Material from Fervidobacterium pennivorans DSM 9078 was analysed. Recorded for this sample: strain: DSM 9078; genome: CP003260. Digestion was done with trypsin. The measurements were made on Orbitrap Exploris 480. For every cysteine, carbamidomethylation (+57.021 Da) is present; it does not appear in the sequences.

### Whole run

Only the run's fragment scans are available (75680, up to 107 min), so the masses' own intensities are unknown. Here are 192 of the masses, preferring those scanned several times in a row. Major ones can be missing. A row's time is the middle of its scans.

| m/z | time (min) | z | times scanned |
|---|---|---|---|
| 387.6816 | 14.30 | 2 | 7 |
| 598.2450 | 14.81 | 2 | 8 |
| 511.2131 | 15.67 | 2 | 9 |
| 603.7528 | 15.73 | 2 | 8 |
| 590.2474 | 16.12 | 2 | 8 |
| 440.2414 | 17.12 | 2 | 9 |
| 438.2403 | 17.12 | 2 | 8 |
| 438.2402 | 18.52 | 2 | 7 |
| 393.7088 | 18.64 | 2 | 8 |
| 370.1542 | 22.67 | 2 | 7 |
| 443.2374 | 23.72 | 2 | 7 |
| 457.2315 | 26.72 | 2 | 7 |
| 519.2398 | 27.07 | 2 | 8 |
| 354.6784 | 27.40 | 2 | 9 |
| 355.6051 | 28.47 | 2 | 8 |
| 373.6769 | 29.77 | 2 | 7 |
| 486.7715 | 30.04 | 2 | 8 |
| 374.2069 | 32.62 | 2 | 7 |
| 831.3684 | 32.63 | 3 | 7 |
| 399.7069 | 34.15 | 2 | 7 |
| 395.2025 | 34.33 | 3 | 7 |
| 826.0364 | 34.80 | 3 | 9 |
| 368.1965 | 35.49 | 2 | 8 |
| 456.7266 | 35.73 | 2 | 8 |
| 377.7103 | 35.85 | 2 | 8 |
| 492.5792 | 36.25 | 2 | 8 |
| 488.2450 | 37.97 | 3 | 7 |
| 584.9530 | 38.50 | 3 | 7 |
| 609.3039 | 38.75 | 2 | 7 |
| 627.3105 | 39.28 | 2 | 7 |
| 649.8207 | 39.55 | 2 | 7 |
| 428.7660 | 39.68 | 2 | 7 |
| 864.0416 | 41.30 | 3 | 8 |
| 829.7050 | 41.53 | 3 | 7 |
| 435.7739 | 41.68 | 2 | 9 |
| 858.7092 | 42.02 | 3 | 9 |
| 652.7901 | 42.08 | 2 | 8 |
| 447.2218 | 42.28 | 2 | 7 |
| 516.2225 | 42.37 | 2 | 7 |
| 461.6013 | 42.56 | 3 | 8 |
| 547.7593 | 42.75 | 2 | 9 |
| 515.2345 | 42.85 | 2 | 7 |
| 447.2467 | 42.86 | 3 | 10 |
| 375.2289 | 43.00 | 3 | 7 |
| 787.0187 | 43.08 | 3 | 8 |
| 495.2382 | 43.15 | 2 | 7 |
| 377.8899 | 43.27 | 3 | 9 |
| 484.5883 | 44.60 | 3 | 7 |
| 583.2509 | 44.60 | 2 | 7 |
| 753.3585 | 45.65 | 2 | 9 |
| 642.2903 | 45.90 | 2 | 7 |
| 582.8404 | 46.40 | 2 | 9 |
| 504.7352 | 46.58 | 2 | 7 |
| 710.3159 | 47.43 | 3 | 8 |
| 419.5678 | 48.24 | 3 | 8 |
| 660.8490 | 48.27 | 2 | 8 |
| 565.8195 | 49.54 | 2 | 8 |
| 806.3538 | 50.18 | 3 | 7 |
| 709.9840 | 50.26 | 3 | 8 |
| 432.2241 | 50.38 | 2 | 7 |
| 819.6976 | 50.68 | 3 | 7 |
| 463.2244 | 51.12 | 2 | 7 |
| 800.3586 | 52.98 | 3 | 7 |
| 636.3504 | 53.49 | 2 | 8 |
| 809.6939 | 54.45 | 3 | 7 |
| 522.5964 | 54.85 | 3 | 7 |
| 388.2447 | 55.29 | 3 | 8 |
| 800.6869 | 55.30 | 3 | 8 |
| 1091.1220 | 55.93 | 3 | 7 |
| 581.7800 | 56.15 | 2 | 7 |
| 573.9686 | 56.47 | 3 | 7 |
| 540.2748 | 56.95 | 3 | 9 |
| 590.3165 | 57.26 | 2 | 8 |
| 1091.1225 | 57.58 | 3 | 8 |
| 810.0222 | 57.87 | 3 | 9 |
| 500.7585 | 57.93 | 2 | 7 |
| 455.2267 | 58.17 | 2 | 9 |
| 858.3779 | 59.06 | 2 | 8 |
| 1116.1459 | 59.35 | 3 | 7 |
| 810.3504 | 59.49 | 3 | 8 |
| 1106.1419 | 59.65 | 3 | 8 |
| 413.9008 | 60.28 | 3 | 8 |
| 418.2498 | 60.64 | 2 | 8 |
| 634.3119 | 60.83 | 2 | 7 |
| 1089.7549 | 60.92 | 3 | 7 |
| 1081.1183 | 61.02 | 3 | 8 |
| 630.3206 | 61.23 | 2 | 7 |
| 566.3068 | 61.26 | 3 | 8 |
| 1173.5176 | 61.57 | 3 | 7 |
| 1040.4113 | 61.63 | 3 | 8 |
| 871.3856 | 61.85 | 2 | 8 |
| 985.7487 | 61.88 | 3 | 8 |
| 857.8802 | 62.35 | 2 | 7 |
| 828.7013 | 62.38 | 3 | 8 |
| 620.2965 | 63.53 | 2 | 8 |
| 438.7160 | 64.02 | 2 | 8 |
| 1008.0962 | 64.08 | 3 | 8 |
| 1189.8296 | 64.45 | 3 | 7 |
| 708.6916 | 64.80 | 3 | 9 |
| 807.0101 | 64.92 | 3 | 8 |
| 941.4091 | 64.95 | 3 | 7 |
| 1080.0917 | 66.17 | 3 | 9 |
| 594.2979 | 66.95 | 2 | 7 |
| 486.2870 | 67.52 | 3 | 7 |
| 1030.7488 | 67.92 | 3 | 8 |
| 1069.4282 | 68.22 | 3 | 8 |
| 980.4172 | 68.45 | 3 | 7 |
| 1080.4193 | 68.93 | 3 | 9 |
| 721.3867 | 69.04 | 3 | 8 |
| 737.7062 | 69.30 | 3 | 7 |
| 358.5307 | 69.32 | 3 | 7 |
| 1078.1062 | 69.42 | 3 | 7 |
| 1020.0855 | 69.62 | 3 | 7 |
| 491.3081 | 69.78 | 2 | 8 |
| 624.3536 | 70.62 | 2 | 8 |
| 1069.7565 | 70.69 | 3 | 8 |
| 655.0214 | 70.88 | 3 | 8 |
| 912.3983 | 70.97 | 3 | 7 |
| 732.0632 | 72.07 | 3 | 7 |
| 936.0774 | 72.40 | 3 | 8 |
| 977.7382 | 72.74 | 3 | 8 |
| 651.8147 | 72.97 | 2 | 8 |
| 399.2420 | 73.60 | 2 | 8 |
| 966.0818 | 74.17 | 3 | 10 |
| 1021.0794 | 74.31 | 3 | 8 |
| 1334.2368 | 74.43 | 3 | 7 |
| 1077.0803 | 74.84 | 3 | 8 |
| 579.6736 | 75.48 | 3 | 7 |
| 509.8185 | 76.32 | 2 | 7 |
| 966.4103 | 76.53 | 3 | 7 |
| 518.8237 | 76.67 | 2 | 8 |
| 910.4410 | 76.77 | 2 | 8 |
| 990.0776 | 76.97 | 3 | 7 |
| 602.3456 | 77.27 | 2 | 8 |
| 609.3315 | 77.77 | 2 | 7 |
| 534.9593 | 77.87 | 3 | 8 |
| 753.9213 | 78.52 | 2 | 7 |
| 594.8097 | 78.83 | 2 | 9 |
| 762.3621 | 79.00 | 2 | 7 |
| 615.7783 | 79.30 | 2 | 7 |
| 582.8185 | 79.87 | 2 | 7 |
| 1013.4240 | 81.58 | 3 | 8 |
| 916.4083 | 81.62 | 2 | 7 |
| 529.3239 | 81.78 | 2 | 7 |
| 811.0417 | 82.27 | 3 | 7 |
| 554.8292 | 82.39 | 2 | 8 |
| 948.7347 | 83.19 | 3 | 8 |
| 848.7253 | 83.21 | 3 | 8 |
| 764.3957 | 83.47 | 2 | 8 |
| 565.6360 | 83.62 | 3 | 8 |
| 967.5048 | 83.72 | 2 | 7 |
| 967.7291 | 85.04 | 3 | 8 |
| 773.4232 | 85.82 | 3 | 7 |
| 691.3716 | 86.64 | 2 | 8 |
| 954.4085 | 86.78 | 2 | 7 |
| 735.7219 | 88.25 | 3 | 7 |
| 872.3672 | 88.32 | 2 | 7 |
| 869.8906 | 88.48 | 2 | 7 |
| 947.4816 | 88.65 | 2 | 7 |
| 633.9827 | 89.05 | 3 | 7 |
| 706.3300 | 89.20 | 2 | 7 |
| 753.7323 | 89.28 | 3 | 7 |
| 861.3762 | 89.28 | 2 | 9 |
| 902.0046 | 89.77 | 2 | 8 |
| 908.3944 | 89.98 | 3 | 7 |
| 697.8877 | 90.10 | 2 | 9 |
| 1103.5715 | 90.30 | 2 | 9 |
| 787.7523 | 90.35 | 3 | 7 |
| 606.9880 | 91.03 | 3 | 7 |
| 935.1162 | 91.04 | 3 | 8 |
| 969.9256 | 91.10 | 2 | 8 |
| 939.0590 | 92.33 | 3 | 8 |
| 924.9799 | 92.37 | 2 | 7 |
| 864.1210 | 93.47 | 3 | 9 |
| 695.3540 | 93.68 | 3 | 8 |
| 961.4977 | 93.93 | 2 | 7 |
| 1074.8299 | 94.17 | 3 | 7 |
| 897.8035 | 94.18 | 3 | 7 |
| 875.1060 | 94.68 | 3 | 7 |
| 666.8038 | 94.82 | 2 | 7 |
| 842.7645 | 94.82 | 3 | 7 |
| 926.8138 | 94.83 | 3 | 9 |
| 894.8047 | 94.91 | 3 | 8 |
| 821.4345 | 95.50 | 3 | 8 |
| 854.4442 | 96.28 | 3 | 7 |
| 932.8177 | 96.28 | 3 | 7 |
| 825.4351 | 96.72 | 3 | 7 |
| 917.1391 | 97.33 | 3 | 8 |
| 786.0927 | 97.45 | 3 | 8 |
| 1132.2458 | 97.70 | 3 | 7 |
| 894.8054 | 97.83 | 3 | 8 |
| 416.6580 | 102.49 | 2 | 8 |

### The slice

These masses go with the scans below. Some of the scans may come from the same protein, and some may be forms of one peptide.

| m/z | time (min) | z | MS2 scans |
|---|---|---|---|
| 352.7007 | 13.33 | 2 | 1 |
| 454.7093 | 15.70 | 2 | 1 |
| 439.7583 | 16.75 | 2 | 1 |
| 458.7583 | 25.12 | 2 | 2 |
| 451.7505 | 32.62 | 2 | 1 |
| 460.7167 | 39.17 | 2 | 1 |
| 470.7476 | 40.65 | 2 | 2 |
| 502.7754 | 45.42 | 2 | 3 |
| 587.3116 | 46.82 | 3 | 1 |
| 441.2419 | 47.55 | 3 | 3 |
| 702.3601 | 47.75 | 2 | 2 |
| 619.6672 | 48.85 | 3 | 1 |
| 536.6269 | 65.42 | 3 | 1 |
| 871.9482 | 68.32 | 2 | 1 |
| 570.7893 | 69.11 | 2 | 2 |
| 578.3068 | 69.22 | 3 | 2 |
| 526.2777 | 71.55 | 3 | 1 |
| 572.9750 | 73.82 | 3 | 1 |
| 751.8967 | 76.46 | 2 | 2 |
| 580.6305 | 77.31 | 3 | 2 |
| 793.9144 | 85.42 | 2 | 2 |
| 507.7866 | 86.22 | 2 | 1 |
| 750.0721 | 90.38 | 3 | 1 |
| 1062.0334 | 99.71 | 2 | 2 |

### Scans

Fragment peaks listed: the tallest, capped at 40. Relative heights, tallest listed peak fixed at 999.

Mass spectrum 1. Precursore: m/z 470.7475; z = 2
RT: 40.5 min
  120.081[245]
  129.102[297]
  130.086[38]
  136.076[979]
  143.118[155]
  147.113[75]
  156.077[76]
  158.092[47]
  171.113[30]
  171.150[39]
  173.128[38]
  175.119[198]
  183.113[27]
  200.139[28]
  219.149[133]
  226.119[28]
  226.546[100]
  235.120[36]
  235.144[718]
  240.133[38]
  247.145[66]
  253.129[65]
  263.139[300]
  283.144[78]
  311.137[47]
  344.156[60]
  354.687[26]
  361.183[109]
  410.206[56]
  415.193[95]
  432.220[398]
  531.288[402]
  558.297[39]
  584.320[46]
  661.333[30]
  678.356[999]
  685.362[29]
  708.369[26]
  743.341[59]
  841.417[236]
Rank 1: VYFVAGER
Match probability: 99%
Next best: none in contention
Source protein: Metal-dependent hydrolase related to alanyl-tRNA synthetase HxxxH domain protein (Ferpe_0979, H9UC46)
What each peak is:
  120.081[245] Imm-F
  129.102[297] none
  130.086[38] none
  136.076[979] Imm-Y
  143.118[155] internal VA-CO
  147.113[75] none
  156.077[76] none
  158.092[47] y1-NH3
  171.113[30] internal VA
  171.150[39] none
  173.128[38] none
  175.119[198] y1
  183.113[27] none
  200.139[28] none
  219.149[133] internal FV-CO
  226.119[28] none
  226.546[100] none
  235.120[36] none
  235.144[718] a2
  240.133[38] none
  247.145[66] internal FV
  253.129[65] none
  263.139[300] b2
  283.144[78] internal YF-CO
  311.137[47] internal YF
  344.156[60] y3-NH3
  354.687[26] none
  361.183[109] y3
  410.206[56] b3
  415.193[95] y4-NH3
  432.220[398] y4
  531.288[402] y5
  558.297[39] none
  584.320[46] none
  661.333[30] y6-NH3
  678.356[999] y6
  685.362[29] none
  708.369[26] none
  743.341[59] none
  841.417[236] y7

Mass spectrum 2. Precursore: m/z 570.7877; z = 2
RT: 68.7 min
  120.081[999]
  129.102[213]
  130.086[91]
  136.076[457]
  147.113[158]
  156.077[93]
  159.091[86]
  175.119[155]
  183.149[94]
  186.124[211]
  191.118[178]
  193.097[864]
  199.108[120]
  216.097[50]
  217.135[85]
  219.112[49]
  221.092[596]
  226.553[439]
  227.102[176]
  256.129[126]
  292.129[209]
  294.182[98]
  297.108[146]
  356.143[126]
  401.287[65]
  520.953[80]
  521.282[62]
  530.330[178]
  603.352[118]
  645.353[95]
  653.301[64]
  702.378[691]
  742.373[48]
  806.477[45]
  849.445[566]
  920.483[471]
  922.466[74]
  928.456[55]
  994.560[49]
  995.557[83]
Rank 1: GYAFGDEILR
Match probability: 99%
Next best: none in contention
Source protein: Diguanylate cyclase (GGDEF) domain-containing protein (Ferpe_0472, H9UAR8)
What each peak is:
  120.081[999] Imm-F
  129.102[213] none
  130.086[91] none
  136.076[457] Imm-Y
  147.113[158] none
  156.077[93] none
  159.091[86] none
  175.119[155] y1
  183.149[94] none
  186.124[211] none
  191.118[178] internal AF-CO
  193.097[864] a2
  199.108[120] none
  216.097[50] none
  217.135[85] none
  219.112[49] internal AF
  221.092[596] b2
  226.553[439] none
  227.102[176] none
  256.129[126] none
  292.129[209] b3
  294.182[98] none
  297.108[146] none
  356.143[126] none
  401.287[65] y3
  520.953[80] none
  521.282[62] none
  530.330[178] y4
  603.352[118] none
  645.353[95] y5
  653.301[64] none
  702.378[691] y6
  742.373[48] none
  806.477[45] none
  849.445[566] y7
  920.483[471] y8
  922.466[74] none
  928.456[55] none
  994.560[49] none
  995.557[83] none

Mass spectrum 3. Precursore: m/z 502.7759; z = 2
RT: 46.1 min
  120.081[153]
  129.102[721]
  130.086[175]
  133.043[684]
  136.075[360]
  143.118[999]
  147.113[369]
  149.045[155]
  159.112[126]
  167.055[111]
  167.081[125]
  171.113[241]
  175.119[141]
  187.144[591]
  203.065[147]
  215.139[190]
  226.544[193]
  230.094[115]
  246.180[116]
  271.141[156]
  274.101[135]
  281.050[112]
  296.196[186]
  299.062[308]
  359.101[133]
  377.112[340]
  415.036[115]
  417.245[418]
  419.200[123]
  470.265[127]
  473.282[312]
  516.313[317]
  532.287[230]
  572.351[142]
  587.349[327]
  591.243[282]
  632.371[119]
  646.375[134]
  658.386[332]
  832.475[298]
Rank 1: SDAMILVQK
Match probability: 70%
Next best: SDALMLVQK [15%]
Different peptides fit this precursor.
Source protein: Diguanylate cyclase (GGDEF) domain-containing protein (Ferpe_0472, H9UAR8), if the peptide is right
What each peak is (best match):
  120.081[153] none
  129.102[721] y1-H2O
  130.086[175] y1-NH3
  133.043[684] none
  136.075[360] none
  143.118[999] none
  147.113[369] y1
  149.045[155] none
  159.112[126] none
  167.055[111] none
  167.081[125] none
  171.113[241] none
  175.119[141] none
  187.144[591] none
  203.065[147] b2
  215.139[190] none
  226.544[193] none
  230.094[115] none
  246.180[116] none
  271.141[156] none
  274.101[135] b3
  281.050[112] none
  296.196[186] none
  299.062[308] none
  359.101[133] none
  377.112[340] none
  415.036[115] none
  417.245[418] none
  419.200[123] none
  470.265[127] none
  473.282[312] none
  516.313[317] none
  532.287[230] none
  572.351[142] none
  587.349[327] none
  591.243[282] none
  632.371[119] none
  646.375[134] none
  658.386[332] none
  832.475[298] none

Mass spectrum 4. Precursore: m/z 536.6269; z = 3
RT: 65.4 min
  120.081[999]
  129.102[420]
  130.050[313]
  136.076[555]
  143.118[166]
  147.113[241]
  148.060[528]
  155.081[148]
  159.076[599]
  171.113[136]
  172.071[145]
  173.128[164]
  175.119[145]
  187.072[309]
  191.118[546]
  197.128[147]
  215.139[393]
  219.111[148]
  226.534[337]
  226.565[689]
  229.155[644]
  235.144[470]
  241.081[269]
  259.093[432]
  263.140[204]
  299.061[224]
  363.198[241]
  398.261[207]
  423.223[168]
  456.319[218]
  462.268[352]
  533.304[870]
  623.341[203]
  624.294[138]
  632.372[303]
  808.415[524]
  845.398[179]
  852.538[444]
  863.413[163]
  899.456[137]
Rank 1: ELTDKFEIVAVTSR
Match probability: 90%
Next best: none in contention
Source protein: Dehydrogenase (Ferpe_0297, H9UA95)
What each peak is:
  120.081[999] Imm-F
  129.102[420] none
  130.050[313] none
  136.076[555] none
  143.118[166] none
  147.113[241] none
  148.060[528] none
  155.081[148] none
  159.076[599] none
  171.113[136] none
  172.071[145] none
  173.128[164] none
  175.119[145] y1
  187.072[309] none
  191.118[546] none
  197.128[147] none
  215.139[393] a2
  219.111[148] none
  226.534[337] none
  226.565[689] none
  229.155[644] none
  235.144[470] none
  241.081[269] none
  259.093[432] none
  263.140[204] none
  299.061[224] none
  363.198[241] y3
  398.261[207] none
  423.223[168] none
  456.319[218] none
  462.268[352] y4
  533.304[870] y5
  623.341[203] b11^2+
  624.294[138] none
  632.372[303] y6
  808.415[524] none
  845.398[179] b7-H2O
  852.538[444] none
  863.413[163] b7
  899.456[137] none

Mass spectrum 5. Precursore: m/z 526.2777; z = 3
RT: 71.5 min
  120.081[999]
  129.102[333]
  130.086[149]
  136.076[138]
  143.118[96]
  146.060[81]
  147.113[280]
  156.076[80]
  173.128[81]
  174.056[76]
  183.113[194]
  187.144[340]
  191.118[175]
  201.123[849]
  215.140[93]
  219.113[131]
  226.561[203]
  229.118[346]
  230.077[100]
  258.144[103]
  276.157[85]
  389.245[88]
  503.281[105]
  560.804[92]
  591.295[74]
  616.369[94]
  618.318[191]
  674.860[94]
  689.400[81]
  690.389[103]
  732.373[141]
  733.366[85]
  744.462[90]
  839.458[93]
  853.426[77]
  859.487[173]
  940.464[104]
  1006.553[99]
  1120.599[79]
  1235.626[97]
Rank 1: LDIDNFDKLNLEK
Match probability: 99%
Next best: none in contention
Source protein: Diguanylate cyclase (GGDEF) domain-containing protein (Ferpe_0472, H9UAR8)
What each peak is:
  120.081[999] Imm-F
  129.102[333] y1-H2O
  130.086[149] y1-NH3
  136.076[138] none
  143.118[96] none
  146.060[81] none
  147.113[280] y1
  156.076[80] none
  173.128[81] none
  174.056[76] none
  183.113[194] none
  187.144[340] none
  191.118[175] none
  201.123[849] a2
  215.140[93] none
  219.113[131] none
  226.561[203] none
  229.118[346] b2
  230.077[100] internal DN
  258.144[103] y2-H2O
  276.157[85] y2
  389.245[88] none
  503.281[105] y4
  560.804[92] y9^2+
  591.295[74] none
  616.369[94] y5
  618.318[191] y10^2+
  674.860[94] y11^2+
  689.400[81] none
  690.389[103] none
  732.373[141] y12^2+
  733.366[85] none
  744.462[90] y6
  839.458[93] none
  853.426[77] none
  859.487[173] y7
  940.464[104] none
  1006.553[99] y8
  1120.599[79] y9
  1235.626[97] y10

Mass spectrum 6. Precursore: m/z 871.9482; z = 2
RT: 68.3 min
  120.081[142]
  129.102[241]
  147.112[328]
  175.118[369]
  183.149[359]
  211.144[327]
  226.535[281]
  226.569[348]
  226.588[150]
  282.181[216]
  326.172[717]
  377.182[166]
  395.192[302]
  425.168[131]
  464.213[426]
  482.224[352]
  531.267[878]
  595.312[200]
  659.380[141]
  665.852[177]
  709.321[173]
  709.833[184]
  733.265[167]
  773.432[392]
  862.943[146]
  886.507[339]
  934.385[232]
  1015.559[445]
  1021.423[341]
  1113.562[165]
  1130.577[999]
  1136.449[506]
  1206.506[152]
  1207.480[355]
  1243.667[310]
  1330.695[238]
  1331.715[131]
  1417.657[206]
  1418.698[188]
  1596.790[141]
Rank 1: [Gln->pyro-Glu]-QLTSSIDELNQRVEK
Match probability: 99%
Next best: none in contention
Source protein: Metal-dependent hydrolase related to alanyl-tRNA synthetase HxxxH domain protein (Ferpe_0979, H9UC46)
What each peak is:
  120.081[142] none
  129.102[241] y1-H2O
  147.112[328] y1
  175.118[369] none
  183.149[359] none
  211.144[327] none
  226.535[281] none
  226.569[348] none
  226.588[150] none
  282.181[216] none
  326.172[717] b3
  377.182[166] none
  395.192[302] b4-H2O
  425.168[131] none
  464.213[426] none
  482.224[352] b5-H2O
  531.267[878] none
  595.312[200] b6-H2O
  659.380[141] y5
  665.852[177] y11^2+
  709.321[173] none
  709.833[184] none
  733.265[167] none
  773.432[392] y6
  862.943[146] precursor-H2O^2+
  886.507[339] y7
  934.385[232] none
  1015.559[445] y8
  1021.423[341] none
  1113.562[165] y9-NH3
  1130.577[999] y9
  1136.449[506] none
  1206.506[152] none
  1207.480[355] none
  1243.667[310] y10
  1330.695[238] y11
  1331.715[131] none
  1417.657[206] none
  1418.698[188] none
  1596.790[141] b14

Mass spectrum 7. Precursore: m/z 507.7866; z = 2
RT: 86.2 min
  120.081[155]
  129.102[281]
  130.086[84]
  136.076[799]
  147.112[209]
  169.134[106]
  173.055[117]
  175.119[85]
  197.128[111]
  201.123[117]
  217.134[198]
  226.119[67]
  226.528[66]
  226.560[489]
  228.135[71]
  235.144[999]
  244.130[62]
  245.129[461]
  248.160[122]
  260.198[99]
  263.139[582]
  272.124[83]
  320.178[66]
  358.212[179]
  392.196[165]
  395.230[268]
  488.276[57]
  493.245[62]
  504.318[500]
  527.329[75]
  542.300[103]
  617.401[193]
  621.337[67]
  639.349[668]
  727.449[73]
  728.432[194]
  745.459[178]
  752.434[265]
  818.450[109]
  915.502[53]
Rank 1: VYIPFFTK
Match probability: 99%
Next best: none in contention
Source protein: Diguanylate cyclase (GGDEF) domain-containing protein (Ferpe_0472, H9UAR8)
What each peak is:
  120.081[155] Imm-F
  129.102[281] y1-H2O
  130.086[84] y1-NH3
  136.076[799] Imm-Y
  147.112[209] y1
  169.134[106] none
  173.055[117] none
  175.119[85] none
  197.128[111] none
  201.123[117] none
  217.134[198] none
  226.119[67] none
  226.528[66] none
  226.560[489] none
  228.135[71] none
  235.144[999] a2
  244.130[62] none
  245.129[461] b2-H2O
  248.160[122] y2
  260.198[99] none
  263.139[582] b2
  272.124[83] none
  320.178[66] y5^2+
  358.212[179] b3-H2O
  392.196[165] internal PFF
  395.230[268] y3
  488.276[57] none
  493.245[62] internal PFFT
  504.318[500] none
  527.329[75] none
  542.300[103] y4
  617.401[193] none
  621.337[67] y5-H2O
  639.349[668] y5
  727.449[73] none
  728.432[194] none
  745.459[178] none
  752.434[265] y6
  818.450[109] none
  915.502[53] y7

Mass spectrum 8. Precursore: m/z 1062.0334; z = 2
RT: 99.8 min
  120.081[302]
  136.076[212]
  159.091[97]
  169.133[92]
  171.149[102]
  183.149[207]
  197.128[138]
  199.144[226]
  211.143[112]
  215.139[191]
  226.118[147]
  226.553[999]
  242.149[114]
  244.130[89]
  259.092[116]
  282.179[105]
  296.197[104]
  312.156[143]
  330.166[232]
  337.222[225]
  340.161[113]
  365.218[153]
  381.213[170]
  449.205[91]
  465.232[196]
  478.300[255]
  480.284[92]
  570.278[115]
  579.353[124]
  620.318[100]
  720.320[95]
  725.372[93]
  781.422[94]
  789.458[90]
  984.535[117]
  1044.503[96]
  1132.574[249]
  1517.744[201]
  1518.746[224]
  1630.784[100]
Rank 1: ITDYLGDVDFLSTLFEFK
Match probability: 60%
Next best: none in contention
Source protein: Dehydrogenase (Ferpe_0297, H9UA95), if the peptide is right
What each peak is:
  120.081[302] Imm-F
  136.076[212] Imm-Y
  159.091[97] none
  169.133[92] none
  171.149[102] none
  183.149[207] none
  197.128[138] b2-H2O
  199.144[226] none
  211.143[112] none
  215.139[191] b2
  226.118[147] none
  226.553[999] none
  242.149[114] none
  244.130[89] none
  259.092[116] none
  282.179[105] none
  296.197[104] none
  312.156[143] b3-H2O
  330.166[232] b3
  337.222[225] none
  340.161[113] none
  365.218[153] none
  381.213[170] none
  449.205[91] internal DYLG
  465.232[196] none
  478.300[255] none
  480.284[92] none
  570.278[115] none
  579.353[124] none
  620.318[100] none
  720.320[95] none
  725.372[93] none
  781.422[94] none
  789.458[90] none
  984.535[117] y8
  1044.503[96] none
  1132.574[249] none
  1517.744[201] y13
  1518.746[224] y13 M+1
  1630.784[100] none

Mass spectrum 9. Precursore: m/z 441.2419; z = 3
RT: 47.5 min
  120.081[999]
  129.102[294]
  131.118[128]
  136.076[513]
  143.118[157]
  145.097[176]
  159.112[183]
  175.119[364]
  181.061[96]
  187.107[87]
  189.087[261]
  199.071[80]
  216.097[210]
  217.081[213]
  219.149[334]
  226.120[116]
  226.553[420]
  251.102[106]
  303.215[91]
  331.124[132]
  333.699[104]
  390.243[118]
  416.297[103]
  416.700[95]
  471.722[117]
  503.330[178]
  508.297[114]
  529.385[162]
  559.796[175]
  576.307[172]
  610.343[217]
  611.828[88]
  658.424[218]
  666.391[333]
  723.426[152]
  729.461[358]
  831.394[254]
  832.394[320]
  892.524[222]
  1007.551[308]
Rank 1: VSQDYAELLKR
Match probability: 99%
Next best: none in contention
Source protein: Metal-dependent hydrolase related to alanyl-tRNA synthetase HxxxH domain protein (Ferpe_0979, H9UC46)
What each peak is:
  120.081[999] none
  129.102[294] none
  131.118[128] none
  136.076[513] Imm-Y
  143.118[157] none
  145.097[176] none
  159.112[183] a2
  175.119[364] y1
  181.061[96] none
  187.107[87] b2
  189.087[261] none
  199.071[80] none
  216.097[210] none
  217.081[213] none
  219.149[334] none
  226.120[116] none
  226.553[420] none
  251.102[106] none
  303.215[91] y2
  331.124[132] internal SQD
  333.699[104] none
  390.243[118] none
  416.297[103] y3
  416.700[95] none
  471.722[117] none
  503.330[178] none
  508.297[114] none
  529.385[162] y4
  559.796[175] y9-NH3^2+
  576.307[172] none
  610.343[217] none
  611.828[88] y10^2+
  658.424[218] y5
  666.391[333] none
  723.426[152] none
  729.461[358] y6
  831.394[254] none
  832.394[320] none
  892.524[222] y7
  1007.551[308] y8

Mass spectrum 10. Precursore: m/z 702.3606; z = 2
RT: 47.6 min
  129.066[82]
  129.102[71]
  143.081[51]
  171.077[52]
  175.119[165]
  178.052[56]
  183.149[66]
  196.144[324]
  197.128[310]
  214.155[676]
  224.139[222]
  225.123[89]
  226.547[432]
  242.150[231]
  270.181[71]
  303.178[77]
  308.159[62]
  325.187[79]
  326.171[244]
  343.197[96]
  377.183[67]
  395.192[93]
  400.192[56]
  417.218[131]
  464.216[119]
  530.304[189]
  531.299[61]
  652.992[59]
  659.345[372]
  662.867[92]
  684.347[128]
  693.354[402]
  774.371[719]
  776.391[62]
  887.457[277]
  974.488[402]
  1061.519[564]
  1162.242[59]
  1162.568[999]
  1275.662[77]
Rank 1: QLTSSIDELNQR
Match probability: 99%
Next best: none in contention
Source protein: Metal-dependent hydrolase related to alanyl-tRNA synthetase HxxxH domain protein (Ferpe_0979, H9UC46)
What each peak is:
  129.066[82] none
  129.102[71] none
  143.081[51] none
  171.077[52] none
  175.119[165] y1
  178.052[56] none
  183.149[66] none
  196.144[324] none
  197.128[310] none
  214.155[676] a2
  224.139[222] b2-H2O
  225.123[89] b2-NH3
  226.547[432] none
  242.150[231] b2
  270.181[71] none
  303.178[77] y2
  308.159[62] none
  325.187[79] b3-H2O
  326.171[244] b3-NH3
  343.197[96] b3
  377.183[67] none
  395.192[93] none
  400.192[56] y3-NH3
  417.218[131] y3
  464.216[119] none
  530.304[189] y4
  531.299[61] none
  652.992[59] none
  659.345[372] y5
  662.867[92] none
  684.347[128] none
  693.354[402] precursor-H2O^2+
  774.371[719] y6
  776.391[62] none
  887.457[277] y7
  974.488[402] y8
  1061.519[564] y9
  1162.242[59] none
  1162.568[999] y10
  1275.662[77] y11

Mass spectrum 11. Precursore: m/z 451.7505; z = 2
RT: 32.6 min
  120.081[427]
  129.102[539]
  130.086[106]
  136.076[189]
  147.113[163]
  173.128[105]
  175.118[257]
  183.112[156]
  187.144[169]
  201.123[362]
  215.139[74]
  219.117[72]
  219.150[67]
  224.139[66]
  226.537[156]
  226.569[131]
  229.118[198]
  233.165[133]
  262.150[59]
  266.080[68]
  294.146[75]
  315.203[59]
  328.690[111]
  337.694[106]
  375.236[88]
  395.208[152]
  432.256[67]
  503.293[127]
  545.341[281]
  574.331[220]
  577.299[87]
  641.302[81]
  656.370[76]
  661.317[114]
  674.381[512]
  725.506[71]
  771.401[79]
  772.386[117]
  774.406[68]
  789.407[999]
Rank 1: LDELREK
Match probability: 99%
Next best: none in contention
Source protein: Metal-dependent hydrolase related to alanyl-tRNA synthetase HxxxH domain protein (Ferpe_0979, H9UC46)
What each peak is:
  120.081[427] none
  129.102[539] y1-H2O
  130.086[106] y1-NH3
  136.076[189] none
  147.113[163] y1
  173.128[105] none
  175.118[257] none
  183.112[156] none
  187.144[169] none
  201.123[362] a2
  215.139[74] none
  219.117[72] none
  219.150[67] none
  224.139[66] none
  226.537[156] none
  226.569[131] none
  229.118[198] b2
  233.165[133] none
  262.150[59] none
  266.080[68] none
  294.146[75] none
  315.203[59] none
  328.690[111] y5-H2O^2+
  337.694[106] y5^2+
  375.236[88] none
  395.208[152] y6^2+
  432.256[67] y3
  503.293[127] none
  545.341[281] y4
  574.331[220] none
  577.299[87] none
  641.302[81] none
  656.370[76] y5-H2O
  661.317[114] none
  674.381[512] y5
  725.506[71] none
  771.401[79] y6-H2O
  772.386[117] y6-NH3
  774.406[68] none
  789.407[999] y6

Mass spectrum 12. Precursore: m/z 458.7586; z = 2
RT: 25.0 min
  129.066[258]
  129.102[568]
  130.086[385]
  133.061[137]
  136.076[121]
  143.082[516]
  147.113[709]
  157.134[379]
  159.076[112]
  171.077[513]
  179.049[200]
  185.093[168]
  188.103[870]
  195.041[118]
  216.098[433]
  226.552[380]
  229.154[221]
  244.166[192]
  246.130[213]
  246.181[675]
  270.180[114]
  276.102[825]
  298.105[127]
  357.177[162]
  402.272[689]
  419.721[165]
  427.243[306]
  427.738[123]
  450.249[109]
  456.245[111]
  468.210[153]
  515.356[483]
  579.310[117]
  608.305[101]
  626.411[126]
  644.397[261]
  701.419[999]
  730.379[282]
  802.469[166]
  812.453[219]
Rank 1: NTGEIGVVK
Match probability: 99%
Next best: none in contention
Source protein: Metal-dependent hydrolase related to alanyl-tRNA synthetase HxxxH domain protein (Ferpe_0979, H9UC46)
What each peak is:
  129.066[258] none
  129.102[568] y1-H2O
  130.086[385] y1-NH3
  133.061[137] none
  136.076[121] none
  143.082[516] none
  147.113[709] y1
  157.134[379] none
  159.076[112] internal TG
  171.077[513] none
  179.049[200] none
  185.093[168] none
  188.103[870] a2
  195.041[118] none
  216.098[433] b2
  226.552[380] none
  229.154[221] y2-NH3
  244.166[192] none
  246.130[213] none
  246.181[675] y2
  270.180[114] internal IGV
  276.102[825] none
  298.105[127] none
  357.177[162] internal GEIG
  402.272[689] y4
  419.721[165] none
  427.243[306] none
  427.738[123] none
  450.249[109] precursor-NH3^2+
  456.245[111] none
  468.210[153] none
  515.356[483] y5
  579.310[117] none
  608.305[101] none
  626.411[126] none
  644.397[261] y6
  701.419[999] y7
  730.379[282] none
  802.469[166] y8
  812.453[219] none

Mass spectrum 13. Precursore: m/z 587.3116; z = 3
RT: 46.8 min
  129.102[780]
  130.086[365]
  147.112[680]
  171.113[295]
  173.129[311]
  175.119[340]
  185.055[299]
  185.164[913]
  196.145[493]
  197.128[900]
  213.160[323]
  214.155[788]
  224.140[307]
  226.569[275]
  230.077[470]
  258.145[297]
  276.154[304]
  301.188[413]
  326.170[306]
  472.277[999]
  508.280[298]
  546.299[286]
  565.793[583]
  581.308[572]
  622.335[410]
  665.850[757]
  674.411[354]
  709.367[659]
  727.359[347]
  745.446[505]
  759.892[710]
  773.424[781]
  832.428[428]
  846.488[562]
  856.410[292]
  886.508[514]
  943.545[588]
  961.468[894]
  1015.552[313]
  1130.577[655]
Against scan 6, this peptide measures about 17.03 Da heavier. The peaks in common include that scan's y1, y6, y7, y8, y9 and y11^2+.
Rank 1: QLTSSIDELNQRVEK
Match probability: 99%
Next best: none in contention
Source protein: Metal-dependent hydrolase related to alanyl-tRNA synthetase HxxxH domain protein (Ferpe_0979, H9UC46)
What each peak is:
  129.102[780] y1-H2O
  130.086[365] y1-NH3
  147.112[680] y1
  171.113[295] none
  173.129[311] none
  175.119[340] none
  185.055[299] none
  185.164[913] none
  196.145[493] none
  197.128[900] none
  213.160[323] none
  214.155[788] a2
  224.140[307] b2-H2O
  226.569[275] none
  230.077[470] none
  258.145[297] y2-H2O
  276.154[304] y2
  301.188[413] none
  326.170[306] b3-NH3
  472.277[999] none
  508.280[298] y8^2+
  546.299[286] none
  565.793[583] y9^2+
  581.308[572] precursor-H2O^3+
  622.335[410] y10^2+
  665.850[757] y11^2+
  674.411[354] none
  709.367[659] y12^2+
  727.359[347] b7-H2O
  745.446[505] none
  759.892[710] y13^2+
  773.424[781] y6
  832.428[428] none
  846.488[562] none
  856.410[292] b8-H2O
  886.508[514] y7
  943.545[588] none
  961.468[894] none
  1015.552[313] y8
  1130.577[655] y9

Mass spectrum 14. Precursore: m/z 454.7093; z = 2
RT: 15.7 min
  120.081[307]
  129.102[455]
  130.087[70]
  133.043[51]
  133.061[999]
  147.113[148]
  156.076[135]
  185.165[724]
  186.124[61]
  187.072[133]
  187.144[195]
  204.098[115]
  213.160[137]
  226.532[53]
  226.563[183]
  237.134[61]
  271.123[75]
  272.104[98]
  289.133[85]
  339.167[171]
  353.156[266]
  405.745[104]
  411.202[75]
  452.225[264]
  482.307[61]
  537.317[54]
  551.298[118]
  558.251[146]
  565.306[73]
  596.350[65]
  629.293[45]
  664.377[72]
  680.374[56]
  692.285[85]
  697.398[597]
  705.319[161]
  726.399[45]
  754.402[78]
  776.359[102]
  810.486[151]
Rank 1: GGGKEEFAN
Match probability: 65%
Next best: none in contention
Source protein: Metal-dependent hydrolase related to alanyl-tRNA synthetase HxxxH domain protein (Ferpe_0979, H9UC46), if the peptide is right
What each peak is:
  120.081[307] Imm-F
  129.102[455] none
  130.087[70] none
  133.043[51] none
  133.061[999] y1
  147.113[148] none
  156.076[135] none
  185.165[724] none
  186.124[61] none
  187.072[133] y2-NH3
  187.144[195] none
  204.098[115] y2
  213.160[137] none
  226.532[53] none
  226.563[183] none
  237.134[61] none
  271.123[75] none
  272.104[98] none
  289.133[85] none
  339.167[171] none
  353.156[266] none
  405.745[104] none
  411.202[75] b5-H2O
  452.225[264] none
  482.307[61] none
  537.317[54] none
  551.298[118] none
  558.251[146] b6
  565.306[73] none
  596.350[65] none
  629.293[45] none
  664.377[72] none
  680.374[56] none
  692.285[85] none
  697.398[597] none
  705.319[161] b7
  726.399[45] none
  754.402[78] none
  776.359[102] b8
  810.486[151] none

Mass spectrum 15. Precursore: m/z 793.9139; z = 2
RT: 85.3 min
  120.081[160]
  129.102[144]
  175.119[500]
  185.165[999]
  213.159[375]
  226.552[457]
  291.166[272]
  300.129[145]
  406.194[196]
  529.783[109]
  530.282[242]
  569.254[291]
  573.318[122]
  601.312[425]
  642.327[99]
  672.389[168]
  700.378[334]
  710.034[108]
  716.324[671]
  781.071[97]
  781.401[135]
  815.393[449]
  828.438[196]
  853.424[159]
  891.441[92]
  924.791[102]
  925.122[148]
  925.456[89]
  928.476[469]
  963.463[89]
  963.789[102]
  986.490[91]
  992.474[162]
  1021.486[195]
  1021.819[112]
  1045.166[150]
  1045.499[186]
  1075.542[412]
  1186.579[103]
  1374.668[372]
Rank 1: IVGNQFLVFYDGSK
Match probability: 99%
Next best: none in contention
Source protein: Metal-dependent hydrolase related to alanyl-tRNA synthetase HxxxH domain protein (Ferpe_0979, H9UC46)
What each peak is:
  120.081[160] Imm-F
  129.102[144] y1-H2O
  175.119[500] none
  185.165[999] a2
  213.159[375] b2
  226.552[457] none
  291.166[272] y3
  300.129[145] internal GNQ
  406.194[196] y4
  529.783[109] none
  530.282[242] none
  569.254[291] y5
  573.318[122] none
  601.312[425] none
  642.327[99] b6-NH3
  672.389[168] none
  700.378[334] none
  710.034[108] none
  716.324[671] y6
  781.071[97] none
  781.401[135] none
  815.393[449] y7
  828.438[196] none
  853.424[159] none
  891.441[92] none
  924.791[102] none
  925.122[148] none
  925.456[89] none
  928.476[469] y8
  963.463[89] none
  963.789[102] none
  986.490[91] none
  992.474[162] none
  1021.486[195] none
  1021.819[112] none
  1045.166[150] none
  1045.499[186] none
  1075.542[412] y9
  1186.579[103] y10-NH3
  1374.668[372] y12

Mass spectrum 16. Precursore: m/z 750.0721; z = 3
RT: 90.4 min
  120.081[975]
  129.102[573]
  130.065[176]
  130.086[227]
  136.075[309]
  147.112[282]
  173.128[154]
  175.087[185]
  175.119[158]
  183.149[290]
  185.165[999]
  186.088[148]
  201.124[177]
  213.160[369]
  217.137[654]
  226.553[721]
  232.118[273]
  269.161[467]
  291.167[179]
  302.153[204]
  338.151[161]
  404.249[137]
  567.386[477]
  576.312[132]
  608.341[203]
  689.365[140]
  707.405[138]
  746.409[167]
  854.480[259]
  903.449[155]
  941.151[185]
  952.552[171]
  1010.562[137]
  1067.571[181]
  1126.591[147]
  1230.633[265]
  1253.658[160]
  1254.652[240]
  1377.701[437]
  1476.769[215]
Against scan 15, this peptide measures about 661.38 Da heavier. Shared peaks include scan 15's b2 and y3. Shifted by that mass: that scan's y4 to 1067.571 (y10 here), y5 to 1230.633 (y11 here), y6 to 1377.701 (y12 here), y7 to 1476.769 (y13 here).
Rank 1: IVGNQFLVFYDGSKYIIGSK
Match probability: 90%
Next best: none in contention
Source protein: Metal-dependent hydrolase related to alanyl-tRNA synthetase HxxxH domain protein (Ferpe_0979, H9UC46)
What each peak is:
  120.081[975] Imm-F
  129.102[573] y1-H2O
  130.065[176] none
  130.086[227] y1-NH3
  136.075[309] Imm-Y
  147.112[282] y1
  173.128[154] none
  175.087[185] none
  175.119[158] none
  183.149[290] none
  185.165[999] a2
  186.088[148] none
  201.124[177] none
  213.160[369] b2
  217.137[654] none
  226.553[721] none
  232.118[273] none
  269.161[467] none
  291.167[179] y3
  302.153[204] none
  338.151[161] none
  404.249[137] y4
  567.386[477] none
  576.312[132] none
  608.341[203] none
  689.365[140] none
  707.405[138] none
  746.409[167] none
  854.480[259] b8-NH3
  903.449[155] none
  941.151[185] none
  952.552[171] y9
  1010.562[137] none
  1067.571[181] y10
  1126.591[147] none
  1230.633[265] y11
  1253.658[160] none
  1254.652[240] none
  1377.701[437] y12
  1476.769[215] y13

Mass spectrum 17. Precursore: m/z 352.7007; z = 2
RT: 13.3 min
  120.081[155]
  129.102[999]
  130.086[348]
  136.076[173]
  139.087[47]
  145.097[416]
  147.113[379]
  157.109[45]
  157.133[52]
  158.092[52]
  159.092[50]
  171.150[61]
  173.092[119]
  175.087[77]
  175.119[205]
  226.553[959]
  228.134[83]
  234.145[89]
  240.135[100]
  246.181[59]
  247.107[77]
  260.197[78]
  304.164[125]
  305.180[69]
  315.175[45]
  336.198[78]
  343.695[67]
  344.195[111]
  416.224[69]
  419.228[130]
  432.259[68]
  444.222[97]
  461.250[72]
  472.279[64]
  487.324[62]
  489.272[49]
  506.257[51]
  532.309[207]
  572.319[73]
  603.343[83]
Rank 1: TALNASK
Match probability: 99%
Next best: none in contention
Source protein: Diguanylate cyclase (GGDEF) domain-containing protein (Ferpe_0472, H9UAR8)
What each peak is:
  120.081[155] none
  129.102[999] y1-H2O
  130.086[348] y1-NH3
  136.076[173] none
  139.087[47] none
  145.097[416] a2
  147.113[379] y1
  157.109[45] none
  157.133[52] none
  158.092[52] none
  159.092[50] none
  171.150[61] none
  173.092[119] b2
  175.087[77] none
  175.119[205] none
  226.553[959] none
  228.134[83] none
  234.145[89] y2
  240.135[100] none
  246.181[59] none
  247.107[77] none
  260.197[78] none
  304.164[125] none
  305.180[69] y3
  315.175[45] none
  336.198[78] none
  343.695[67] precursor-H2O^2+
  344.195[111] none
  416.224[69] none
  419.228[130] y4
  432.259[68] none
  444.222[97] none
  461.250[72] none
  472.279[64] none
  487.324[62] none
  489.272[49] none
  506.257[51] none
  532.309[207] y5
  572.319[73] none
  603.343[83] y6

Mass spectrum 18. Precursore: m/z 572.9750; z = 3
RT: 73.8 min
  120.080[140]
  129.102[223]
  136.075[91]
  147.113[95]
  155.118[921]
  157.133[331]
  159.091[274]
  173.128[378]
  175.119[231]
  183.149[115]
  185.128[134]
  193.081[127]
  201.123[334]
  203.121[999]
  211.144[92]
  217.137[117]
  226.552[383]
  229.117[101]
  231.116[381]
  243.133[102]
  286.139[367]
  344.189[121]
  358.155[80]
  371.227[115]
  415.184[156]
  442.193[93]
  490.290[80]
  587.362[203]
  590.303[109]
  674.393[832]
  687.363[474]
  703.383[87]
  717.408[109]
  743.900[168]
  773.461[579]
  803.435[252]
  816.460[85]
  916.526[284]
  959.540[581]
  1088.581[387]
Rank 1: VMLGDIEWVSGQVKR
Match probability: 99%
Next best: none in contention
Source protein: Dehydrogenase (Ferpe_0297, H9UA95)
What each peak is:
  120.080[140] none
  129.102[223] none
  136.075[91] none
  147.113[95] none
  155.118[921] none
  157.133[331] none
  159.091[274] Imm-W
  173.128[378] none
  175.119[231] y1
  183.149[115] none
  185.128[134] none
  193.081[127] none
  201.123[334] internal DI-CO
  203.121[999] a2
  211.144[92] none
  217.137[117] none
  226.552[383] none
  229.117[101] internal DI
  231.116[381] b2
  243.133[102] internal IE
  286.139[367] internal LGD
  344.189[121] none
  358.155[80] none
  371.227[115] none
  415.184[156] internal GDIE
  442.193[93] none
  490.290[80] none
  587.362[203] y5
  590.303[109] none
  674.393[832] y6
  687.363[474] y12^2+
  703.383[87] none
  717.408[109] none
  743.900[168] y13^2+
  773.461[579] y7
  803.435[252] none
  816.460[85] none
  916.526[284] none
  959.540[581] y8
  1088.581[387] y9

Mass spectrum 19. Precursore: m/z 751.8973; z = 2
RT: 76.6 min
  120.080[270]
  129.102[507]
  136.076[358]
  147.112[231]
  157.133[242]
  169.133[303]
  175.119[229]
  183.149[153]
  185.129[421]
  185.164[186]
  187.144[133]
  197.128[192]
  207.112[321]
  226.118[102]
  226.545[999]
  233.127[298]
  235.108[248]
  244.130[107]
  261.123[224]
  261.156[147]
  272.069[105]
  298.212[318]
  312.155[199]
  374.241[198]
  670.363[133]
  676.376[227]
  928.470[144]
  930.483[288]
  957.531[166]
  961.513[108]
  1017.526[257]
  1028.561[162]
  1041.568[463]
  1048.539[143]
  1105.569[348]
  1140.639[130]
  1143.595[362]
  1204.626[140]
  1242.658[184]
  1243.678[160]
Rank 1: YPVDAGNLEGILNK
Match probability: 99%
Next best: none in contention
Source protein: Diguanylate cyclase (GGDEF) domain-containing protein (Ferpe_0472, H9UAR8)
What each peak is:
  120.080[270] none
  129.102[507] y1-H2O
  136.076[358] Imm-Y
  147.112[231] y1
  157.133[242] none
  169.133[303] none
  175.119[229] none
  183.149[153] none
  185.129[421] none
  185.164[186] none
  187.144[133] none
  197.128[192] none
  207.112[321] none
  226.118[102] none
  226.545[999] none
  233.127[298] a2
  235.108[248] none
  244.130[107] y2-NH3
  261.123[224] b2
  261.156[147] y2
  272.069[105] none
  298.212[318] none
  312.155[199] internal PVD
  374.241[198] y3
  670.363[133] y13^2+
  676.376[227] none
  928.470[144] none
  930.483[288] none
  957.531[166] y9
  961.513[108] none
  1017.526[257] none
  1028.561[162] y10
  1041.568[463] none
  1048.539[143] none
  1105.569[348] none
  1140.639[130] none
  1143.595[362] y11
  1204.626[140] none
  1242.658[184] none
  1243.678[160] none

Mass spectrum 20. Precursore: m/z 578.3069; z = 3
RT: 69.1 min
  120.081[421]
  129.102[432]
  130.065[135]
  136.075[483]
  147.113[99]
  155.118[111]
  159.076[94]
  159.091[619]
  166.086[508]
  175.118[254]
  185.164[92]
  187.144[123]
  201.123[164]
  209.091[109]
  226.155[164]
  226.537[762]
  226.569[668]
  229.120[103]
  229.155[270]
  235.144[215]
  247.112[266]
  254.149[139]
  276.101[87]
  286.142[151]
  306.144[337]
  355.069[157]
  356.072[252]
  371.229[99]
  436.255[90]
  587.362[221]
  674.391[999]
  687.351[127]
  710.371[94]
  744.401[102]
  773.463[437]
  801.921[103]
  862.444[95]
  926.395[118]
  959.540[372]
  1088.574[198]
Against scan 18, this peptide measures about 16.00 Da heavier. Recurring here: that scan's y1, y5, y6, y7, y8, y9 and y12^2+. Moved by the same mass: scan 18's b2 to 247.112.
Rank 1: VM[Oxidation]LGDIEWVSGQVKR
Match probability: 99%
Next best: none in contention
Source protein: Dehydrogenase (Ferpe_0297, H9UA95)
What each peak is:
  120.081[421] none
  129.102[432] none
  130.065[135] none
  136.075[483] none
  147.113[99] none
  155.118[111] none
  159.076[94] none
  159.091[619] Imm-W
  166.086[508] none
  175.118[254] y1
  185.164[92] none
  187.144[123] none
  201.123[164] none
  209.091[109] none
  226.155[164] none
  226.537[762] none
  226.569[668] none
  229.120[103] none
  229.155[270] none
  235.144[215] none
  247.112[266] b2
  254.149[139] none
  276.101[87] none
  286.142[151] internal LGD
  306.144[337] none
  355.069[157] none
  356.072[252] none
  371.229[99] none
  436.255[90] none
  587.362[221] y5
  674.391[999] y6
  687.351[127] y12^2+
  710.371[94] b7-CH4SO
  744.401[102] none
  773.463[437] y7
  801.921[103] none
  862.444[95] none
  926.395[118] none
  959.540[372] y8
  1088.574[198] y9

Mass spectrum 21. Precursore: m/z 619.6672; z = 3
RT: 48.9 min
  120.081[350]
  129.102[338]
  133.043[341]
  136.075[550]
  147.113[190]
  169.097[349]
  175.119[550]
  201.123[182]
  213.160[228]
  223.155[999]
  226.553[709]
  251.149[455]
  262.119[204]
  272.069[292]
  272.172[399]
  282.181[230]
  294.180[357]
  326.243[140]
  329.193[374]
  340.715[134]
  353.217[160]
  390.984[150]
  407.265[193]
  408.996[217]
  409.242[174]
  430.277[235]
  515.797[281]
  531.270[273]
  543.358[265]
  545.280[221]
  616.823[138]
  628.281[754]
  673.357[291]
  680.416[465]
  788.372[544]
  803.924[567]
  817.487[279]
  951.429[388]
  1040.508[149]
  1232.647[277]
Rank 1: HIGGFLSDGGVHHIAALR
Match probability: 99%
Next best: none in contention
Source protein: Dehydrogenase (Ferpe_0297, H9UA95)
What each peak is:
  120.081[350] Imm-F
  129.102[338] none
  133.043[341] none
  136.075[550] none
  147.113[190] none
  169.097[349] none
  175.119[550] y1
  201.123[182] internal LS
  213.160[228] none
  223.155[999] a2
  226.553[709] none
  251.149[455] b2
  262.119[204] internal GGF
  272.069[292] none
  272.172[399] none
  282.181[230] none
  294.180[357] none
  326.243[140] none
  329.193[374] none
  340.715[134] y6^2+
  353.217[160] none
  390.984[150] none
  407.265[193] none
  408.996[217] none
  409.242[174] y7^2+
  430.277[235] y4
  515.797[281] y10^2+
  531.270[273] none
  543.358[265] y5
  545.280[221] none
  616.823[138] y12^2+
  628.281[754] none
  673.357[291] y13^2+
  680.416[465] y6
  788.372[544] none
  803.924[567] y16^2+
  817.487[279] y7
  951.429[388] none
  1040.508[149] b11
  1232.647[277] y12

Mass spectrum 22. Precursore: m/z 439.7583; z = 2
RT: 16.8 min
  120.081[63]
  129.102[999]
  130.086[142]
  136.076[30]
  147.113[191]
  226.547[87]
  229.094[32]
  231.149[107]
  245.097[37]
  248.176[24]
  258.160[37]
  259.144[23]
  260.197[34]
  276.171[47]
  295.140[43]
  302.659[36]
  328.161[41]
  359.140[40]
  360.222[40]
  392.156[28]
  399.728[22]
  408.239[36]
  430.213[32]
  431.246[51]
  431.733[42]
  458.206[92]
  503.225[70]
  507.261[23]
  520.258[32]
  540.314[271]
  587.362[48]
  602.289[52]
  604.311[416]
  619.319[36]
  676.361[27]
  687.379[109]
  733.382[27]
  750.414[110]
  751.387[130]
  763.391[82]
Rank 1: unidentified

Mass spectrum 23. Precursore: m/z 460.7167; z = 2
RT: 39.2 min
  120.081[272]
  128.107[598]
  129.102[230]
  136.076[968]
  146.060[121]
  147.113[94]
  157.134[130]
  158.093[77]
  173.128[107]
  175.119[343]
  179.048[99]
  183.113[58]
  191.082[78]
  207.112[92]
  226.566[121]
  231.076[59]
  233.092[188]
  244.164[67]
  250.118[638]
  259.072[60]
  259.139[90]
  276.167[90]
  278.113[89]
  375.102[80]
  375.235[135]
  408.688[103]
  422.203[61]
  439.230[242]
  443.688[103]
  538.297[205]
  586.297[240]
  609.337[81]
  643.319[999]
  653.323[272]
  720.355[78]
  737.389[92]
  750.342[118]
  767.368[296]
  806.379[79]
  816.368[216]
Rank 1: NYGFYTR
Match probability: 99%
Next best: none in contention
Source protein: Diguanylate cyclase (GGDEF) domain-containing protein (Ferpe_0472, H9UAR8)
What each peak is:
  120.081[272] Imm-F
  128.107[598] none
  129.102[230] none
  136.076[968] Imm-Y
  146.060[121] none
  147.113[94] none
  157.134[130] none
  158.093[77] y1-NH3
  173.128[107] none
  175.119[343] y1
  179.048[99] none
  183.113[58] none
  191.082[78] none
  207.112[92] none
  226.566[121] none
  231.076[59] none
  233.092[188] none
  244.164[67] none
  250.118[638] a2
  259.072[60] none
  259.139[90] y2-NH3
  276.167[90] y2
  278.113[89] b2
  375.102[80] none
  375.235[135] none
  408.688[103] none
  422.203[61] y3-NH3
  439.230[242] y3
  443.688[103] none
  538.297[205] none
  586.297[240] y4
  609.337[81] none
  643.319[999] y5
  653.323[272] none
  720.355[78] none
  737.389[92] none
  750.342[118] none
  767.368[296] none
  806.379[79] y6
  816.368[216] none

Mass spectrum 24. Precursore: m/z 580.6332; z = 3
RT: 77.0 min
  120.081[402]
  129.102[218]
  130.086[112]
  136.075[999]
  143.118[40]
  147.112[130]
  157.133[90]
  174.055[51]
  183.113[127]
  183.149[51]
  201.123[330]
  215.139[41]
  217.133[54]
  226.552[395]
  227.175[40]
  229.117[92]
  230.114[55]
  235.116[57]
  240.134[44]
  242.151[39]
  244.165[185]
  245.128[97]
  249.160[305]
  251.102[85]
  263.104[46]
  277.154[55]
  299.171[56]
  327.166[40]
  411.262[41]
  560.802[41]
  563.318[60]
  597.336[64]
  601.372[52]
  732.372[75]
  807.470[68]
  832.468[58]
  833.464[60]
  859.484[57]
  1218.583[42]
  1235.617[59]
Compared with scan 5, the neutral mass is about 163.07 Da heavier. The peaks in common include scan 5's y1, y7, y9^2+, y10 and y12^2+.
Rank 1: YLDIDNFDKLNLEK
Match probability: 90%
Next best: none in contention
Source protein: Diguanylate cyclase (GGDEF) domain-containing protein (Ferpe_0472, H9UAR8)
What each peak is:
  120.081[402] Imm-F
  129.102[218] y1-H2O
  130.086[112] y1-NH3
  136.075[999] Imm-Y
  143.118[40] none
  147.112[130] y1
  157.133[90] none
  174.055[51] none
  183.113[127] none
  183.149[51] none
  201.123[330] internal LD-CO
  215.139[41] none
  217.133[54] none
  226.552[395] none
  227.175[40] none
  229.117[92] internal LD
  230.114[55] none
  235.116[57] none
  240.134[44] none
  242.151[39] none
  244.165[185] none
  245.128[97] none
  249.160[305] a2
  251.102[85] none
  263.104[46] internal FD
  277.154[55] b2
  299.171[56] none
  327.166[40] none
  411.262[41] none
  560.802[41] y9^2+
  563.318[60] none
  597.336[64] none
  601.372[52] none
  732.372[75] y12^2+
  807.470[68] none
  832.468[58] none
  833.464[60] none
  859.484[57] y7
  1218.583[42] none
  1235.617[59] y10

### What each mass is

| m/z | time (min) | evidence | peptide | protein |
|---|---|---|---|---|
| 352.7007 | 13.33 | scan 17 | TALNASK | Diguanylate cyclase (GGDEF) domain-containing protein (H9UAR8) |
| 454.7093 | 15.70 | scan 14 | GGGKEEFAN (uncertain) | Metal-dependent hydrolase related to alanyl-tRNA synthetase HxxxH domain protein (H9UC46), if the peptide is right |
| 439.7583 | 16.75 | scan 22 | unlabelled | - |
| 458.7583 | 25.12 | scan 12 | NTGEIGVVK | Metal-dependent hydrolase related to alanyl-tRNA synthetase HxxxH domain protein (H9UC46) |
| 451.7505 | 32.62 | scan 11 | LDELREK | Metal-dependent hydrolase related to alanyl-tRNA synthetase HxxxH domain protein (H9UC46) |
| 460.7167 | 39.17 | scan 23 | NYGFYTR | Diguanylate cyclase (GGDEF) domain-containing protein (H9UAR8) |
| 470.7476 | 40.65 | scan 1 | VYFVAGER | Metal-dependent hydrolase related to alanyl-tRNA synthetase HxxxH domain protein (H9UC46) |
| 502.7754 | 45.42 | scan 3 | SDAMILVQK (uncertain) | Diguanylate cyclase (GGDEF) domain-containing protein (H9UAR8), if the peptide is right |
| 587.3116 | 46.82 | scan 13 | QLTSSIDELNQRVEK | Metal-dependent hydrolase related to alanyl-tRNA synthetase HxxxH domain protein (H9UC46) |
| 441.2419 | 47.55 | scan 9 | VSQDYAELLKR | Metal-dependent hydrolase related to alanyl-tRNA synthetase HxxxH domain protein (H9UC46) |
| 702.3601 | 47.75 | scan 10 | QLTSSIDELNQR | Metal-dependent hydrolase related to alanyl-tRNA synthetase HxxxH domain protein (H9UC46) |
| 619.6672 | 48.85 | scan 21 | HIGGFLSDGGVHHIAALR | Dehydrogenase (H9UA95) |
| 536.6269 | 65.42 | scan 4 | ELTDKFEIVAVTSR | Dehydrogenase (H9UA95) |
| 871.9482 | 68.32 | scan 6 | [Gln->pyro-Glu]-QLTSSIDELNQRVEK | Metal-dependent hydrolase related to alanyl-tRNA synthetase HxxxH domain protein (H9UC46) |
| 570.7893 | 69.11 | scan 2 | GYAFGDEILR | Diguanylate cyclase (GGDEF) domain-containing protein (H9UAR8) |
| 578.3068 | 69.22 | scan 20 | VM[Oxidation]LGDIEWVSGQVKR | Dehydrogenase (H9UA95) |
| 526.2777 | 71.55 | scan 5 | LDIDNFDKLNLEK | Diguanylate cyclase (GGDEF) domain-containing protein (H9UAR8) |
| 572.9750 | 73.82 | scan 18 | VMLGDIEWVSGQVKR | Dehydrogenase (H9UA95) |
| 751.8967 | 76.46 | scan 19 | YPVDAGNLEGILNK | Diguanylate cyclase (GGDEF) domain-containing protein (H9UAR8) |
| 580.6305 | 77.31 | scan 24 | YLDIDNFDKLNLEK | Diguanylate cyclase (GGDEF) domain-containing protein (H9UAR8) |
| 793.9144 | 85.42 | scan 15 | IVGNQFLVFYDGSK | Metal-dependent hydrolase related to alanyl-tRNA synthetase HxxxH domain protein (H9UC46) |
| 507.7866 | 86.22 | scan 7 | VYIPFFTK | Diguanylate cyclase (GGDEF) domain-containing protein (H9UAR8) |
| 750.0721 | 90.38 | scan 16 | IVGNQFLVFYDGSKYIIGSK | Metal-dependent hydrolase related to alanyl-tRNA synthetase HxxxH domain protein (H9UC46) |
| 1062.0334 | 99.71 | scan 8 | ITDYLGDVDFLSTLFEFK (uncertain) | Dehydrogenase (H9UA95), if the peptide is right |

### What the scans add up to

- Scans 1, 6, 9, 10, 11, 12, 13, 15 and 16: 8 peptides of Metal-dependent hydrolase related to alanyl-tRNA synthetase HxxxH domain protein (Ferpe_0979, H9UC46). These scans cover residues 198-206, 220-227, 245-259, 261-267, 274-284 and 307-326 of its 375 residues. Scan 14 may belong here too.
- Scans 2, 5, 7, 17, 19, 23 and 24: 7 peptides of Diguanylate cyclase (GGDEF) domain-containing protein (Ferpe_0472, H9UAR8). These scans cover residues 140-147, 432-455, 467-473, 517-530 and 533-539 of its 549 residues. Scan 3 may belong here too.
- Scans 4, 18, 20 and 21: 3 peptides of Dehydrogenase (Ferpe_0297, H9UA95). These scans cover residues 25-38 and 181-213 of its 336 residues. Scan 8 may belong here too.